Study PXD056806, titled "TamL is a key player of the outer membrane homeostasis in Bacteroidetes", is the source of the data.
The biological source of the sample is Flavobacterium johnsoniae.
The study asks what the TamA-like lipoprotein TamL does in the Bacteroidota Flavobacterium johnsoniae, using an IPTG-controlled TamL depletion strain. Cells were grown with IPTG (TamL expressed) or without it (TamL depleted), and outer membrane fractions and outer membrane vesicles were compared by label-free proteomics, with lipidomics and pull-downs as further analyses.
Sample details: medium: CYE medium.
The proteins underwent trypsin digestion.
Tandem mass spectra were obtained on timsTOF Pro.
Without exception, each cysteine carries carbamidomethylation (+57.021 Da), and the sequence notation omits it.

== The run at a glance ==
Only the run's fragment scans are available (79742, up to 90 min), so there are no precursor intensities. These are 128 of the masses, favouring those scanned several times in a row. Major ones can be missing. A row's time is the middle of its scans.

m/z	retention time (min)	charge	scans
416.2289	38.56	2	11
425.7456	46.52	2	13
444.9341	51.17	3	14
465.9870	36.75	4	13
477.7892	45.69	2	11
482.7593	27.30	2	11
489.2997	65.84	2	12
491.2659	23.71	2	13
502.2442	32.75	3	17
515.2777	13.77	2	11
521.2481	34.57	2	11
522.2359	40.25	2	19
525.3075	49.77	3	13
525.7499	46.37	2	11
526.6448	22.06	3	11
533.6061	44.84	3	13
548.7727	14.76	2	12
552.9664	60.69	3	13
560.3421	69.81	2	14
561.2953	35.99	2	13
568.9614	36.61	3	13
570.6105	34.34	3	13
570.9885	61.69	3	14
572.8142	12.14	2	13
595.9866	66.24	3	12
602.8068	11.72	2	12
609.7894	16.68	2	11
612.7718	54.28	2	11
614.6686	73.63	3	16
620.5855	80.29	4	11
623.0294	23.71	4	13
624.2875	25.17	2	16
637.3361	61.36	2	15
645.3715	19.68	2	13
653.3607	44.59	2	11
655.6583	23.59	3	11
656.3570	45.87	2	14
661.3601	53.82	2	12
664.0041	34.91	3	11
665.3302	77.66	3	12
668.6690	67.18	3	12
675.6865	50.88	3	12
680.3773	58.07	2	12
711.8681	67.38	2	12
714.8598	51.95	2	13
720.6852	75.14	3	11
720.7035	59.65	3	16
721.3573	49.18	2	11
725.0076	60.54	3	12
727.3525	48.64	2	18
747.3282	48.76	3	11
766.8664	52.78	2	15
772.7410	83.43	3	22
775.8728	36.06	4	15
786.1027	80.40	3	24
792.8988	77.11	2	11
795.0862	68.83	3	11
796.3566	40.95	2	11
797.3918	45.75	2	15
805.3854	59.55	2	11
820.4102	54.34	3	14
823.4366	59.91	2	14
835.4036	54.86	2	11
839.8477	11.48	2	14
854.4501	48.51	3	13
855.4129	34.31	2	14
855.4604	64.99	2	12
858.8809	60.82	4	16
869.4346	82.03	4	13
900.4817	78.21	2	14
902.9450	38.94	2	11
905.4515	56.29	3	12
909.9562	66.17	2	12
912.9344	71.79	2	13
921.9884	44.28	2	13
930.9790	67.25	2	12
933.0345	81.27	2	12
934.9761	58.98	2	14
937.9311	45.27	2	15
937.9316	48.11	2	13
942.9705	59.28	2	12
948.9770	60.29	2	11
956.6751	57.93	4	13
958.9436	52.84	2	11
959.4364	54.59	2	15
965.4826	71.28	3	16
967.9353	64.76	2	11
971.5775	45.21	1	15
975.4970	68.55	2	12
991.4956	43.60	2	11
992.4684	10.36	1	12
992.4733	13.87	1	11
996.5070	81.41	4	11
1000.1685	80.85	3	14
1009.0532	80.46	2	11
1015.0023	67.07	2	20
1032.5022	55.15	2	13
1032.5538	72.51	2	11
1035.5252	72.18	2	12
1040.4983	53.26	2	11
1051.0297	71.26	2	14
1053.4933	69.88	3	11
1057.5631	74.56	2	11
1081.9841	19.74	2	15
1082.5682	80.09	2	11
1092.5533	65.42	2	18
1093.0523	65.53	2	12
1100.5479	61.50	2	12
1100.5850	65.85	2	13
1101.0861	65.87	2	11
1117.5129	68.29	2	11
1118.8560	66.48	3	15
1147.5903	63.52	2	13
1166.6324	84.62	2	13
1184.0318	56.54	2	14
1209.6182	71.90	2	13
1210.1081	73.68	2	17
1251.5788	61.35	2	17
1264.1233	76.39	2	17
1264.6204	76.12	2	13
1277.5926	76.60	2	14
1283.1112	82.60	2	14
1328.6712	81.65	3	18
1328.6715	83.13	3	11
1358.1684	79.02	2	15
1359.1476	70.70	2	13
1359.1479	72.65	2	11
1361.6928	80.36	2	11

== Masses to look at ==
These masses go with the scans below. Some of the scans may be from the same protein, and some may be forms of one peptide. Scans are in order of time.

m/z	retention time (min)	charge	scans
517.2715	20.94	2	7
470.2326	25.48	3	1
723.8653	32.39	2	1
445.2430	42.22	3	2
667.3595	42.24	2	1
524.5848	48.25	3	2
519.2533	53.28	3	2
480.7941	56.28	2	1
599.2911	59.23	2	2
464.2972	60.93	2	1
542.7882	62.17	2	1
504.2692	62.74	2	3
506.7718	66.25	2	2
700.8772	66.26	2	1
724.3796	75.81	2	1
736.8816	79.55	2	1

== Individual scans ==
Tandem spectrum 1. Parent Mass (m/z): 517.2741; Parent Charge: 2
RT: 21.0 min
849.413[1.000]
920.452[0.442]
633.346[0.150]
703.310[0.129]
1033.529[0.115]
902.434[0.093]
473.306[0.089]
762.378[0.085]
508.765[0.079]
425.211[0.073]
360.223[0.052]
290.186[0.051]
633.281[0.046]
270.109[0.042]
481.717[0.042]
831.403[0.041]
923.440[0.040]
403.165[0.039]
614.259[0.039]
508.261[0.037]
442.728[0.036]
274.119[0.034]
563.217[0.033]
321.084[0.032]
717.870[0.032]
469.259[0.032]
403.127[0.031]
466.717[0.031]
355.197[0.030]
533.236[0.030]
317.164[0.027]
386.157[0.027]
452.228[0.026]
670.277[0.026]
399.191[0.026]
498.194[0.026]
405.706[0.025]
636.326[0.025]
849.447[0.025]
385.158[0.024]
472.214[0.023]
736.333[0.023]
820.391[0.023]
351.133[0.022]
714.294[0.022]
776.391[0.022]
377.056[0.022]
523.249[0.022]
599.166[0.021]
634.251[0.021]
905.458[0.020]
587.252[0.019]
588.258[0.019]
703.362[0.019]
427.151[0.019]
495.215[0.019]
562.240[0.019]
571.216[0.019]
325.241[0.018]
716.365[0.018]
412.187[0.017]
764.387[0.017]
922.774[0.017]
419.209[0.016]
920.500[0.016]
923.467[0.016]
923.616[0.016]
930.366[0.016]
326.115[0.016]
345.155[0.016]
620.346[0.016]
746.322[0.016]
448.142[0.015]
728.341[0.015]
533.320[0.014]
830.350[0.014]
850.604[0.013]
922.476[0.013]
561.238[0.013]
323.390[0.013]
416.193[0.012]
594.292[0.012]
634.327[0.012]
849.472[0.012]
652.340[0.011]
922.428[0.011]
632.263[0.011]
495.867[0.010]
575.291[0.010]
Peaks accounted for: {"y4": 360.223, "y5 +L": 473.306, "y6 +C": 633.346, "y7 +E": 762.378, "y8 +S": 849.413, "y8²⁺": 425.211, "y9 +A": 920.452, "b5": 561.238, "y8-H2O": 831.403, "y9-H2O": 902.434, "a5": 533.236, "prec-H2O²⁺": 508.261, "prec-NH3²⁺": 508.765, "prec": 1033.529, "internal ECL": 403.165, "internal CLAA": 416.193}
Match: LASECLAAAK
Estimated probability: 99%
From: Small ribosomal subunit protein uS7 (rpsG, A5FMY4)

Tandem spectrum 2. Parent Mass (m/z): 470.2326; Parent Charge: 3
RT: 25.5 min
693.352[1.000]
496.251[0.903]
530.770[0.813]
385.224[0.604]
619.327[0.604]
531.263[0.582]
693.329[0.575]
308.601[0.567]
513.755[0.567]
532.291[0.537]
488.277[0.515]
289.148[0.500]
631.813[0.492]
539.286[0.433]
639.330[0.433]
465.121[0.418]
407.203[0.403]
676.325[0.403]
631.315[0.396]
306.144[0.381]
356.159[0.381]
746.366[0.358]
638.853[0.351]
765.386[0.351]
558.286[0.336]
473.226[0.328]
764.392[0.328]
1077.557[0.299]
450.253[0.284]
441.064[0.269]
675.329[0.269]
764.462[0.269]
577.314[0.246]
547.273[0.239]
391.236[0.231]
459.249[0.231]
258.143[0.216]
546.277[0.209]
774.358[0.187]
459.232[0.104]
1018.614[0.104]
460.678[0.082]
Peaks accounted for: {"y3 +HFR": 459.249, "y4 +S": 546.277, "y5 +F": 693.352, "y6 +A": 764.392, "y9 +ANK": 1077.557, "y9²⁺": 539.286, "y11²⁺ +AE": 639.330, "y5-H2O": 675.329, "y5-NH3": 676.325, "y6-H2O": 746.366, "y9-NH3²⁺": 530.770, "internal AFS": 306.144, "internal ANKA": 385.224}
Match: MAEANKAFSHFR
Estimated probability: 99%
From: Small ribosomal subunit protein uS7 (rpsG, A5FMY4)

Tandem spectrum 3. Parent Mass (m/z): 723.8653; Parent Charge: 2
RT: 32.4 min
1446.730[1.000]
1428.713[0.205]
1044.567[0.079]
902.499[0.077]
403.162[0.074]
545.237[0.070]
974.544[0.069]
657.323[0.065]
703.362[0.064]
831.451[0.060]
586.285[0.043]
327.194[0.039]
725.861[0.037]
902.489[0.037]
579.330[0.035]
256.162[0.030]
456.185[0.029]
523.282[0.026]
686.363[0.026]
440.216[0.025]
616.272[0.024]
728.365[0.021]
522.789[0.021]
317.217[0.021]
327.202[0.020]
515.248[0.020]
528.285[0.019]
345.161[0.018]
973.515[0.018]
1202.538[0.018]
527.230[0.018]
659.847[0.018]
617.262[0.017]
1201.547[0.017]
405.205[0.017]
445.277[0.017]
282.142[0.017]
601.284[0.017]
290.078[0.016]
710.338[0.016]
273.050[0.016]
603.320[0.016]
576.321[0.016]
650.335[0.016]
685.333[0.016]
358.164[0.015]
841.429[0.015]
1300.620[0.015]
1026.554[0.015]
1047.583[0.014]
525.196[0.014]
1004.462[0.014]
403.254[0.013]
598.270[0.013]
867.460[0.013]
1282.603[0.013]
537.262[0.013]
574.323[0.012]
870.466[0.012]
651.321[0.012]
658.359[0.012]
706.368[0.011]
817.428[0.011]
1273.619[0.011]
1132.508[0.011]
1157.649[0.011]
Peaks accounted for: {"y3 +AVK": 317.217, "y5 +GA": 445.277, "y6 +E": 574.323, "y7 +E": 703.362, "y8 +K": 831.451, "y9 +A": 902.499, "y10 +A": 973.515, "y11 +A": 1044.567, "y11²⁺": 522.789, "y12 +L": 1157.649, "y12²⁺": 579.330, "b2 +EC": 290.078, "b3 +L": 403.162, "b5 +AA": 545.237, "b6 +A": 616.272, "b12": 1201.547, "b12²⁺": 601.284, "b13 +V": 1300.620, "y11-H2O": 1026.554, "y13-H2O²⁺": 650.335, "b4-H2O": 456.185, "b5-H2O": 527.230, "b6-H2O": 598.270, "b13-H2O": 1282.603, "prec": 1446.730, "internal LAAA": 327.202, "internal CLA": 345.161}
Match: ECLAAAKEEGAAVK
Estimated probability: 99%
From: Small ribosomal subunit protein uS7 (rpsG, A5FMY4)

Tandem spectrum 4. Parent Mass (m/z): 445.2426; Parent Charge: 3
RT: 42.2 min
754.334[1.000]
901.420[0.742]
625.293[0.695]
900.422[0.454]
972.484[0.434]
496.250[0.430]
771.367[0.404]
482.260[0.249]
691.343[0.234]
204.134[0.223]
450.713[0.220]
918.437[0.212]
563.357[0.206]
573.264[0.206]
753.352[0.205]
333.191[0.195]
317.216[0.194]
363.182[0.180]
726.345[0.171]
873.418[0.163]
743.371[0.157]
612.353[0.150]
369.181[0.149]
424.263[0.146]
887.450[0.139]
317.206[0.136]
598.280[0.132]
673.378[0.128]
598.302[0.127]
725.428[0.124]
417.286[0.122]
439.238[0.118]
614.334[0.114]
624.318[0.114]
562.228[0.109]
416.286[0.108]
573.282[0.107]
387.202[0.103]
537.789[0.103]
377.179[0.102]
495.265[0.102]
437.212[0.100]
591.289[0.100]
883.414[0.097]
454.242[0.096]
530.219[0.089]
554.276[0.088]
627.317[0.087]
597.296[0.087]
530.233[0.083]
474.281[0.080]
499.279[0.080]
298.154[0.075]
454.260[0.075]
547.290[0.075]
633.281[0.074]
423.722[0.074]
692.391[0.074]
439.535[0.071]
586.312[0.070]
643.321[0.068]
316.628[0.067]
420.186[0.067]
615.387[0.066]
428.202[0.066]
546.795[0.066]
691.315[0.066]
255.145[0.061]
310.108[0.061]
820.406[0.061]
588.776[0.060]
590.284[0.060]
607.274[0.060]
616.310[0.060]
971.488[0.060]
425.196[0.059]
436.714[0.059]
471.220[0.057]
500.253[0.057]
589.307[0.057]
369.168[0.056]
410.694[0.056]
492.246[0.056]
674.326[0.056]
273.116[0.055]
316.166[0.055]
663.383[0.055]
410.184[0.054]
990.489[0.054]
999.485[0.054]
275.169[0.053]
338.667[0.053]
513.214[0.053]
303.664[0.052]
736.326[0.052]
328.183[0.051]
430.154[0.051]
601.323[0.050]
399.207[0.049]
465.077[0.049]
Peaks accounted for: {"y2 +GK": 204.134, "y3 +L": 317.216, "y4 +V": 416.286, "y5 +F": 563.357, "y6 +E": 692.391, "y9²⁺ +RDE": 546.795, "b6": 771.367, "b7 +F": 918.437, "y9-H2O²⁺": 537.789, "b4-H2O": 495.265, "b4-NH3": 496.250, "b5-H2O": 624.318, "b5-NH3": 625.293, "b6-H2O": 753.352, "b6-NH3": 754.334, "b6-H2O²⁺": 377.179, "b7-H2O": 900.422, "b7-NH3": 901.420, "b7-H2O²⁺": 450.713, "b8-H2O": 999.485, "b8-H2O²⁺": 500.253, "a6": 743.371, "prec-H2O³⁺": 439.238, "internal RDEE": 530.219}
Match: QIRDEEFVLGK
Estimated probability: 99%
From: Transcriptional regulator, GntR family (SAMN05444388_11287, A0A1M6Z887)

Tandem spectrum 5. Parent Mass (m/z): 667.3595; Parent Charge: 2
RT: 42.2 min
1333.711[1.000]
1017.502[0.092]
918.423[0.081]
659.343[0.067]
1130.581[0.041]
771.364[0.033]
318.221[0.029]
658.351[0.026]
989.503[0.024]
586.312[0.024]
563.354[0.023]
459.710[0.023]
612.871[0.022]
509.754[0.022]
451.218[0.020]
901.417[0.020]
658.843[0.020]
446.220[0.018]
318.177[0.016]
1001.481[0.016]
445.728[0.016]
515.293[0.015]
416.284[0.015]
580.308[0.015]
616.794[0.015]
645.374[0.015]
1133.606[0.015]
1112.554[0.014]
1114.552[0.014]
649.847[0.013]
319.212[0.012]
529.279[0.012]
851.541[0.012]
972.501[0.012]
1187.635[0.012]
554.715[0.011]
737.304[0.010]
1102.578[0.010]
Same neutral mass as scan 4, at another charge and at about the same time. Shared peaks include that scan's b6, b7, y4 and y5.
Peaks accounted for: {"y4": 416.284, "y5 +F": 563.354, "b6": 771.364, "b7 +F": 918.423, "b7²⁺": 459.710, "b8 +V": 1017.502, "b9 +L": 1130.581, "y10-H2O": 1187.635, "b7-NH3": 901.417, "b9-H2O": 1112.554, "a8": 989.503, "prec-H2O²⁺": 658.351, "prec-NH3²⁺": 658.843, "prec": 1333.711}
Match: QIRDEEFVLGK
Estimated probability: 90%
From: Transcriptional regulator, GntR family (SAMN05444388_11287, A0A1M6Z887)

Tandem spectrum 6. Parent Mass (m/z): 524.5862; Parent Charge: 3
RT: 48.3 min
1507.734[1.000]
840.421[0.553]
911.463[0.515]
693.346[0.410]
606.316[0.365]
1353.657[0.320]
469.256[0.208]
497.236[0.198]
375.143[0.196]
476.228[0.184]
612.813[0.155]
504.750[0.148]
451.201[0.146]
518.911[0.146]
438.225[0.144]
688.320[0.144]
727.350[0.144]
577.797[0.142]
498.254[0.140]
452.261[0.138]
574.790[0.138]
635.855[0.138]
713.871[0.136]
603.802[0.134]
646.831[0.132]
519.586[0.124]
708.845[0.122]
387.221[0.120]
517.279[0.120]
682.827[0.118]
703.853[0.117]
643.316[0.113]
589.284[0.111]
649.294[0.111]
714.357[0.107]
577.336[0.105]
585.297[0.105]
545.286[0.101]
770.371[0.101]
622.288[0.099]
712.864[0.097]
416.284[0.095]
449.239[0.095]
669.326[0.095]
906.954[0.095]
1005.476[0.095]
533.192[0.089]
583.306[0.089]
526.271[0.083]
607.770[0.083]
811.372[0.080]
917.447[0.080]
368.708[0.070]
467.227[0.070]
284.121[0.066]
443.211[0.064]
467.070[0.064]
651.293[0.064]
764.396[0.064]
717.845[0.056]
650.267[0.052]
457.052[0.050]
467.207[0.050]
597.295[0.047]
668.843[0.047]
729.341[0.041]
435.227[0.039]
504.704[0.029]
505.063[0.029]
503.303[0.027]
Peaks accounted for: {"y3 +FRF": 469.256, "y4 +H": 606.316, "y5 +S": 693.346, "y6 +F": 840.421, "y7 +A": 911.463, "y10²⁺ +ANK": 612.813, "y11 +E": 1353.657, "y12²⁺ +A": 712.864, "b5": 533.192, "y4-NH3": 589.284, "y10-H2O²⁺": 603.802, "y12-H2O²⁺": 703.853, "b3-CH4SO": 284.121, "b6-CH4SO": 597.295, "prec-NH3³⁺": 518.911}
Match: M(ox)AEANKAFSHFRF
Estimated probability: 99%
From: Small ribosomal subunit protein uS7 (rpsG, A5FMY4)

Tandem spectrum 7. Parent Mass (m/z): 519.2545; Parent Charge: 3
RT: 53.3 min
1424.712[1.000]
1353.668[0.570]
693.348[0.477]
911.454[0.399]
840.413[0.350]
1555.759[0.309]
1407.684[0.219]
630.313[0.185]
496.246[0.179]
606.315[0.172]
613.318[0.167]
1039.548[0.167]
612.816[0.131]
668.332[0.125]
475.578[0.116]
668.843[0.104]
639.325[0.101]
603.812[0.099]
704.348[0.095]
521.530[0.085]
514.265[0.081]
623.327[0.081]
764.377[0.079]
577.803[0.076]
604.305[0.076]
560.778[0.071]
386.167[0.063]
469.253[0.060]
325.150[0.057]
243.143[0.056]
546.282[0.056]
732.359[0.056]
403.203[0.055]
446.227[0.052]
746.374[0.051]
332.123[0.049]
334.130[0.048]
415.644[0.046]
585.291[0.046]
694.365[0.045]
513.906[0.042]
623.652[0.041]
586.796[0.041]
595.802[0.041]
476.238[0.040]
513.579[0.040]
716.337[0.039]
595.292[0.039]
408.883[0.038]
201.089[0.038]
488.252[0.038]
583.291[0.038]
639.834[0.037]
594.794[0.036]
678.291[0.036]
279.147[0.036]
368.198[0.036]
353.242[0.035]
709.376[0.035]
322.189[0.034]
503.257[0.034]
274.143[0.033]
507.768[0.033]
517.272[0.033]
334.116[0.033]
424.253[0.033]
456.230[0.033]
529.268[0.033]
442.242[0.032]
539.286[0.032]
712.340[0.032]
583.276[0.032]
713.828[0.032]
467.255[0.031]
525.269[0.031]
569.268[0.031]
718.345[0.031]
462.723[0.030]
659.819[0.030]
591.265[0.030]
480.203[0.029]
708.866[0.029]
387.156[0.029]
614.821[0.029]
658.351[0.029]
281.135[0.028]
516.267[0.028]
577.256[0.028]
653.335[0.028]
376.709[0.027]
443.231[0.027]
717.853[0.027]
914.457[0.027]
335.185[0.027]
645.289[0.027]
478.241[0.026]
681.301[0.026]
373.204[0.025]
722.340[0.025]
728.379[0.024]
Relative to scan 6, this peptide measures about 16.00 Da lighter. Recurring here: scan 6's y3, y4, y5, y6, y7, y10²⁺ and y11.
Peaks accounted for: {"y2 +RF": 322.189, "y3 +F": 469.253, "y4 +H": 606.315, "y5 +S": 693.348, "y6 +F": 840.413, "y7 +A": 911.454, "y7²⁺": 456.230, "y8 +K": 1039.548, "y10²⁺ +AN": 612.816, "y10³⁺": 408.883, "y11 +E": 1353.668, "y12 +A": 1424.712, "b3 +MAE": 332.123, "b7": 716.337, "y10-H2O²⁺": 603.812, "y10-NH3²⁺": 604.305, "y11-H2O²⁺": 668.332, "y12-NH3": 1407.684, "y12-NH3²⁺": 704.348, "prec-NH3³⁺": 513.579, "internal AE": 201.089, "internal NK": 243.143, "internal AEAN": 386.167, "y10²⁺ iso1": 613.318}
Match: MAEANKAFSHFRF
Estimated probability: 99%
From: Small ribosomal subunit protein uS7 (rpsG, A5FMY4)

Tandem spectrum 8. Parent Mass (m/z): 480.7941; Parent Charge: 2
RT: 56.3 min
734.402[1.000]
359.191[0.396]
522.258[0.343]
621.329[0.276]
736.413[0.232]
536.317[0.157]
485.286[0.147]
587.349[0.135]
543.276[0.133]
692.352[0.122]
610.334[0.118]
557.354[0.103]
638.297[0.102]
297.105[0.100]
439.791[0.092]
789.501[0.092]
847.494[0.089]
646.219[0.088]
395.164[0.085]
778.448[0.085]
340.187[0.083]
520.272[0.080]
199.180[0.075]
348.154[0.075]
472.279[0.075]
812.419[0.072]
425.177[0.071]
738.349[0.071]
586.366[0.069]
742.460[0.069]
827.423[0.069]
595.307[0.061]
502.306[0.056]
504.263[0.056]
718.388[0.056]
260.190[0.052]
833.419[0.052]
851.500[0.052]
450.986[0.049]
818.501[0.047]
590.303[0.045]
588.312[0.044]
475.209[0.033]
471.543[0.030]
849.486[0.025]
Peaks accounted for: {"y3 +PDK": 359.191, "y4 +Y": 522.258, "y5 +V": 621.329, "y6 +L": 734.402, "y7 +I": 847.494, "a2": 199.180, "prec-NH3²⁺": 472.279}
Match: LILVYPDK
Estimated probability: 99%
From: Transcriptional regulator, GntR family (SAMN05444388_11287, A0A1M6Z887)

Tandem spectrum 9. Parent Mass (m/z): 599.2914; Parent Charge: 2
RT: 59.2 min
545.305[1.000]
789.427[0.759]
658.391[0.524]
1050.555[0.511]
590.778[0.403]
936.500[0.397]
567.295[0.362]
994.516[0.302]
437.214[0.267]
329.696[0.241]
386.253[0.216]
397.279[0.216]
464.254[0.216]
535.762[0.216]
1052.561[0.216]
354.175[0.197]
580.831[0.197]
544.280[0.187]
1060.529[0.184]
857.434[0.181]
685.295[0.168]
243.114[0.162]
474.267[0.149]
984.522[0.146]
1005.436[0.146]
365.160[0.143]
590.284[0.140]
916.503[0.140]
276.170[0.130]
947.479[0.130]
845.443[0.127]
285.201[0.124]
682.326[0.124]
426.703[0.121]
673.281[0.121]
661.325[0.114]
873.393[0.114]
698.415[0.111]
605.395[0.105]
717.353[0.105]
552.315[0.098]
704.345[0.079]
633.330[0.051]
Peaks accounted for: {"y4": 474.267, "y5 +A": 545.305, "y6 +I": 658.391, "y6²⁺": 329.696, "y7 +M": 789.427, "y8 +F": 936.500, "y10 +GG": 1050.555, "b10-H2O": 1005.436, "prec-CH4SO²⁺": 567.295, "prec-H2O²⁺": 590.284, "prec-NH3²⁺": 590.778}
Match: M(ox)GGFMIAEVAR
Estimated probability: 99%
From: Putative aminopeptidase FrvX (SAMN05444388_1213, A0A1M5VX48)

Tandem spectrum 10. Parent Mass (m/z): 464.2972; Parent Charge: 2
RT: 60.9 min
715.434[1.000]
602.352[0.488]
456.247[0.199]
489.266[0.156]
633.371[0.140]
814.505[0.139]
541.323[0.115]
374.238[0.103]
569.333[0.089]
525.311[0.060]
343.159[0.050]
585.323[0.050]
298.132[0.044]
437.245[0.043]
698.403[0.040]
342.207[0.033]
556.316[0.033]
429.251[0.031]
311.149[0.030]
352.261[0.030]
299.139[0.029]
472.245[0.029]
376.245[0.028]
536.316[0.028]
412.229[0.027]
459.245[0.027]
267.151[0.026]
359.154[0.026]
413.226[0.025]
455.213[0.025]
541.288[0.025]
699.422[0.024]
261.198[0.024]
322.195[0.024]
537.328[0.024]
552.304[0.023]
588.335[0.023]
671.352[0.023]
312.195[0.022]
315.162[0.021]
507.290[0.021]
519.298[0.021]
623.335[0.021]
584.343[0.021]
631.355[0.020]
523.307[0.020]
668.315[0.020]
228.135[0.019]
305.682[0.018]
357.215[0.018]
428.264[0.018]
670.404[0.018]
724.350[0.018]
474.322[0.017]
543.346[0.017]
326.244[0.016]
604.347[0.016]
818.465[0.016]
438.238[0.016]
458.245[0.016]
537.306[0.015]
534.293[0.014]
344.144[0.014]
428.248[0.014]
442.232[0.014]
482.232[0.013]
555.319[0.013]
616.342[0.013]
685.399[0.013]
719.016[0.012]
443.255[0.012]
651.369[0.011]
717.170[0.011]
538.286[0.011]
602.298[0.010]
Peaks accounted for: {"y3 +NIK": 374.238, "y4 +D": 489.266, "y5 +L": 602.352, "y6 +I": 715.434, "y7 +V": 814.505, "b3 +LVI": 326.244, "y3-NH3": 357.215, "y4-NH3": 472.245, "y5-H2O": 584.343, "y5-NH3": 585.323, "y6-NH3": 698.403, "b6-NH3": 651.369, "internal NI": 228.135, "internal LDN": 343.159, "internal ILDN": 456.247}
Match: LVILDNIK
Estimated probability: 90%
From: Transcriptional regulator, GntR family (SAMN05444388_11287, A0A1M6Z887)

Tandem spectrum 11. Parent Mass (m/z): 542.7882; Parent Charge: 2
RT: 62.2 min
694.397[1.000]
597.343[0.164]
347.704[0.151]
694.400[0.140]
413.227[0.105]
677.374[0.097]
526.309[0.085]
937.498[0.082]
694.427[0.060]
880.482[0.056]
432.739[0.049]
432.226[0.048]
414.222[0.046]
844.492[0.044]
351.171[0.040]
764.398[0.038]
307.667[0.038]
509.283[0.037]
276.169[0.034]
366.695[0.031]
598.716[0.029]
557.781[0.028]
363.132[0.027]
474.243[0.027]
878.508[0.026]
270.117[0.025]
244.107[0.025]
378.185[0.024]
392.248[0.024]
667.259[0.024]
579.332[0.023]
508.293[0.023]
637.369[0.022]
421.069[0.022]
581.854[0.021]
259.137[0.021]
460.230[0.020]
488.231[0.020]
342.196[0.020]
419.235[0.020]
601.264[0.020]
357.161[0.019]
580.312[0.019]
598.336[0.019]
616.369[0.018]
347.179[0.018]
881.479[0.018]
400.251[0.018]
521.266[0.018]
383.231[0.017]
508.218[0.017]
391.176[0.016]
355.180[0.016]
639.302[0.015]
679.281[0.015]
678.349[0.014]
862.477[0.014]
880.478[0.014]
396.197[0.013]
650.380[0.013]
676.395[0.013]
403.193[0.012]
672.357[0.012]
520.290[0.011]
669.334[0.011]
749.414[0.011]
Peaks accounted for: {"y2 +TR": 276.169, "y3 +H": 413.227, "y4 +I": 526.309, "y5 +A": 597.343, "y6 +P": 694.400, "y6²⁺": 347.704, "y7 +W": 880.478, "y8 +G": 937.498, "b3 +FGW": 391.176, "b4 +P": 488.231, "b6 +AI": 672.357, "y2-NH3": 259.137, "y3-NH3": 396.197, "y4-H2O": 508.293, "y4-NH3": 509.283, "y5-H2O": 579.332, "y5-NH3": 580.312, "y6-H2O": 676.395, "y6-NH3": 677.374, "y7-H2O": 862.477, "y7-NH3²⁺": 432.226, "internal WPA": 355.180, "internal PAIHT": 520.290}
Match: FGWPAIHTR
Estimated probability: 99%
From: Putative aminopeptidase FrvX (SAMN05444388_1213, A0A1M5VX48)

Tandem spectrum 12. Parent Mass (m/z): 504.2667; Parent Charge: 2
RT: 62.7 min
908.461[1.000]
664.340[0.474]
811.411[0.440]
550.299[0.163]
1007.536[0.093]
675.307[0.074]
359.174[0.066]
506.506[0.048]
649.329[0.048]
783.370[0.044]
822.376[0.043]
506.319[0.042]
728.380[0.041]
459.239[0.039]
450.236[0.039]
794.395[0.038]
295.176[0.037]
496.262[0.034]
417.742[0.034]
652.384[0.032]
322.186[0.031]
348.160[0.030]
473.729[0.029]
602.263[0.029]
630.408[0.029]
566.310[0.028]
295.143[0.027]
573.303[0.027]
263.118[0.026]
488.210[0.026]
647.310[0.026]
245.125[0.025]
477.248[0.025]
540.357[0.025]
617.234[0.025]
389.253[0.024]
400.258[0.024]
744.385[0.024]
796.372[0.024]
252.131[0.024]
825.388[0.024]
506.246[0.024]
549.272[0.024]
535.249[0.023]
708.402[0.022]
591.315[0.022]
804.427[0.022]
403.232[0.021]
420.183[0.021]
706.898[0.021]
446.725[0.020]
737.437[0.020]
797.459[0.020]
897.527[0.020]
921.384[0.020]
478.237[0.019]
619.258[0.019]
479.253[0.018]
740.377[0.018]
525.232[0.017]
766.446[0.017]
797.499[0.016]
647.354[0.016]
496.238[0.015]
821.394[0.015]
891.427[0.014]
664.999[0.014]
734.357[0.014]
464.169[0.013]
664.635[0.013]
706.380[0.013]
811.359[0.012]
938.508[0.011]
Peaks accounted for: {"y3 +IDR": 403.232, "y4 +F": 550.299, "y5 +N": 664.340, "y6 +F": 811.411, "y7 +P": 908.461, "y5-NH3": 647.310, "y6-NH3": 794.395, "y7-NH3": 891.427, "prec": 1007.536, "internal PFN": 359.174}
Match: VPFNFIDR
Estimated probability: 99%
From: Transcriptional regulator, GntR family (SAMN05444388_11287, A0A1M6Z887)

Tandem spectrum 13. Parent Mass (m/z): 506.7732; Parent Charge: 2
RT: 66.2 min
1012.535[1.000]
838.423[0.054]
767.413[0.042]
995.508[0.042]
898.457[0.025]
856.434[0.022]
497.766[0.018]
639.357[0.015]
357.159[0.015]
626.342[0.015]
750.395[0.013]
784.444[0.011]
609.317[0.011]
Peaks accounted for: {"y6": 784.444, "b3 +PMQ": 357.159, "b5 +IR": 626.342, "b7 +PD": 838.423, "y5-NH3": 639.357, "y6-NH3": 767.413, "y7-NH3": 898.457, "b5-NH3": 609.317, "prec-H2O²⁺": 497.766, "prec": 1012.535}
Match: PMQIRPDR
Estimated probability: 99%
From: Small ribosomal subunit protein uS7 (rpsG, A5FMY4)

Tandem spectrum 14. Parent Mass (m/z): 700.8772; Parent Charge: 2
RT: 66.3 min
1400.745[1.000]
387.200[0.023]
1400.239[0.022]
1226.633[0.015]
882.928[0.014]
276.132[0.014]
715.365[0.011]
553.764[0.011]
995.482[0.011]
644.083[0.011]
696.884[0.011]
Peaks accounted for: {"y3 +PDR": 387.200, "b2 +FQ": 276.132, "b10": 1226.633, "prec": 1400.745}
Match: FQIPMQIRPDR
Estimated probability: 75%
From: Small ribosomal subunit protein uS7 (rpsG, A5FMY4), if the peptide is right

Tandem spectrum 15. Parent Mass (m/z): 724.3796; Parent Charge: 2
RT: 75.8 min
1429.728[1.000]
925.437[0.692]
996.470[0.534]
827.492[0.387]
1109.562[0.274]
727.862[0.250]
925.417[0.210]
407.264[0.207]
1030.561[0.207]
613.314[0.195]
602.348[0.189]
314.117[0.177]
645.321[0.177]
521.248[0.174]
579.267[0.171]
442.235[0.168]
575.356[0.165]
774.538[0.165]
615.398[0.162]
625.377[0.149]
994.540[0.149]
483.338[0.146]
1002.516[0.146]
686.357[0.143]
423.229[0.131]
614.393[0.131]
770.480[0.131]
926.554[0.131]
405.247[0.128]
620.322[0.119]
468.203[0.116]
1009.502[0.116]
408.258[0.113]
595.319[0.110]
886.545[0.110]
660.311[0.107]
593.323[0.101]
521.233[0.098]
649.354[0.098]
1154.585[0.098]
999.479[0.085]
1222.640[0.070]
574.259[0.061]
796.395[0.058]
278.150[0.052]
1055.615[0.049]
Peaks accounted for: {"y3 +FEK": 423.229, "y6 +MEL": 796.395, "y7 +E": 925.437, "y8 +A": 996.470, "y9 +I": 1109.562, "y10 +I": 1222.640, "b10-H2O": 1154.585}
Match: QPIIAEMELFEK
Estimated probability: 99%
From: Octaprenyl-diphosphate synthase (SAMN05444388_101119, A0A1M5FVD4)
Likely co-fragmented peptide: IMFEVGGVPLSVAK (2+), giving b4 521.248, y6 614.393, y8 770.480, y11 1055.615

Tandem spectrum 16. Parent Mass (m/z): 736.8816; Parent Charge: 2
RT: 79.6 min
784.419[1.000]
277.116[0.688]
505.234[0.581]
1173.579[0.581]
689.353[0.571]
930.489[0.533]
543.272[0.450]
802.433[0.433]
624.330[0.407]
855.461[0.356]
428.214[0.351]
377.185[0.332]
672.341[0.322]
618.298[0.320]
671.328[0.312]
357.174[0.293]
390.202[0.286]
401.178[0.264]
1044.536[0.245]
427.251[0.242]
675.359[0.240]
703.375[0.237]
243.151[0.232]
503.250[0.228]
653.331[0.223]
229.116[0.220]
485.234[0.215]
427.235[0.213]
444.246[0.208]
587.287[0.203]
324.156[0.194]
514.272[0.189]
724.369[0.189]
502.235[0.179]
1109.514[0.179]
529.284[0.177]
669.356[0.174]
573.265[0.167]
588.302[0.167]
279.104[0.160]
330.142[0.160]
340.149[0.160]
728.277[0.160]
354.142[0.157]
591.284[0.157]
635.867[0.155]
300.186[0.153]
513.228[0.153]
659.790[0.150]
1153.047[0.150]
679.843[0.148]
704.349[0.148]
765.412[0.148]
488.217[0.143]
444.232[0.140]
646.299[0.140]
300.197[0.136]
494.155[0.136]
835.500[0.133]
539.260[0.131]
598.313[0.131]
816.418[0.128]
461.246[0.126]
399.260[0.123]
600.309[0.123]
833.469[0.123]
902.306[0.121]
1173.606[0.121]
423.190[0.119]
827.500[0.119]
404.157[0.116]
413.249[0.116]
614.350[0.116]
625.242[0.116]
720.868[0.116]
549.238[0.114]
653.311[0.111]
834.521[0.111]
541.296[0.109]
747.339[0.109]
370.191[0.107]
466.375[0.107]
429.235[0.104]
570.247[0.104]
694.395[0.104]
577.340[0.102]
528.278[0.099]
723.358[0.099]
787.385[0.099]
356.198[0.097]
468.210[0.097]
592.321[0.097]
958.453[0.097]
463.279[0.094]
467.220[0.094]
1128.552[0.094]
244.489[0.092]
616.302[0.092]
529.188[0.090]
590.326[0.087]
Peaks accounted for: nothing assigned
Match: not identified

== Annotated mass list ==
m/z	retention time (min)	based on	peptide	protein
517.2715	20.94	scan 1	LASECLAAAK	rpsG
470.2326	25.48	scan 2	MAEANKAFSHFR	rpsG
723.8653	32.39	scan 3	ECLAAAKEEGAAVK	rpsG
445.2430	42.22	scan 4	QIRDEEFVLGK	Transcriptional regulator, GntR family (A0A1M6Z887)
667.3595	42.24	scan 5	QIRDEEFVLGK	Transcriptional regulator, GntR family (A0A1M6Z887)
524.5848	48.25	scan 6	M(ox)AEANKAFSHFRF	rpsG
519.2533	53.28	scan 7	MAEANKAFSHFRF	rpsG
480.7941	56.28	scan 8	LILVYPDK	Transcriptional regulator, GntR family (A0A1M6Z887)
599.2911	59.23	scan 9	M(ox)GGFMIAEVAR	Putative aminopeptidase FrvX (A0A1M5VX48)
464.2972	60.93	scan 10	LVILDNIK	Transcriptional regulator, GntR family (A0A1M6Z887)
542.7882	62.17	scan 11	FGWPAIHTR	Putative aminopeptidase FrvX (A0A1M5VX48)
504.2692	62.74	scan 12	VPFNFIDR	Transcriptional regulator, GntR family (A0A1M6Z887)
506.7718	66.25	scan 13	PMQIRPDR	rpsG
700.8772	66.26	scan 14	FQIPMQIRPDR (uncertain)	rpsG, if the peptide is right
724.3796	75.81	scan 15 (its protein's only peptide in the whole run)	QPIIAEMELFEK	Octaprenyl-diphosphate synthase (A0A1M5FVD4) (rests on one peptide)
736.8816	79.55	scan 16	unassigned	-

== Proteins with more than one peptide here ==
- Scans 1, 2, 3, 6, 7 and 13: 5 peptides of Small ribosomal subunit protein uS7 (rpsG, A5FMY4). These scans cover residues 90-97, 122-138 and 146-158 of its 158 residues. Scan 14 may belong here too.
- Scans 4, 5, 8, 10 and 12: 4 peptides of Transcriptional regulator, GntR family (SAMN05444388_11287, A0A1M6Z887). These scans cover residues 175-182, 217-224, 280-290 and 336-343 of its 346 residues.
- Scans 9 and 11: 2 peptides of Putative aminopeptidase FrvX (SAMN05444388_1213, A0A1M5VX48). These scans cover residues 119-127 and 186-196 of its 362 residues.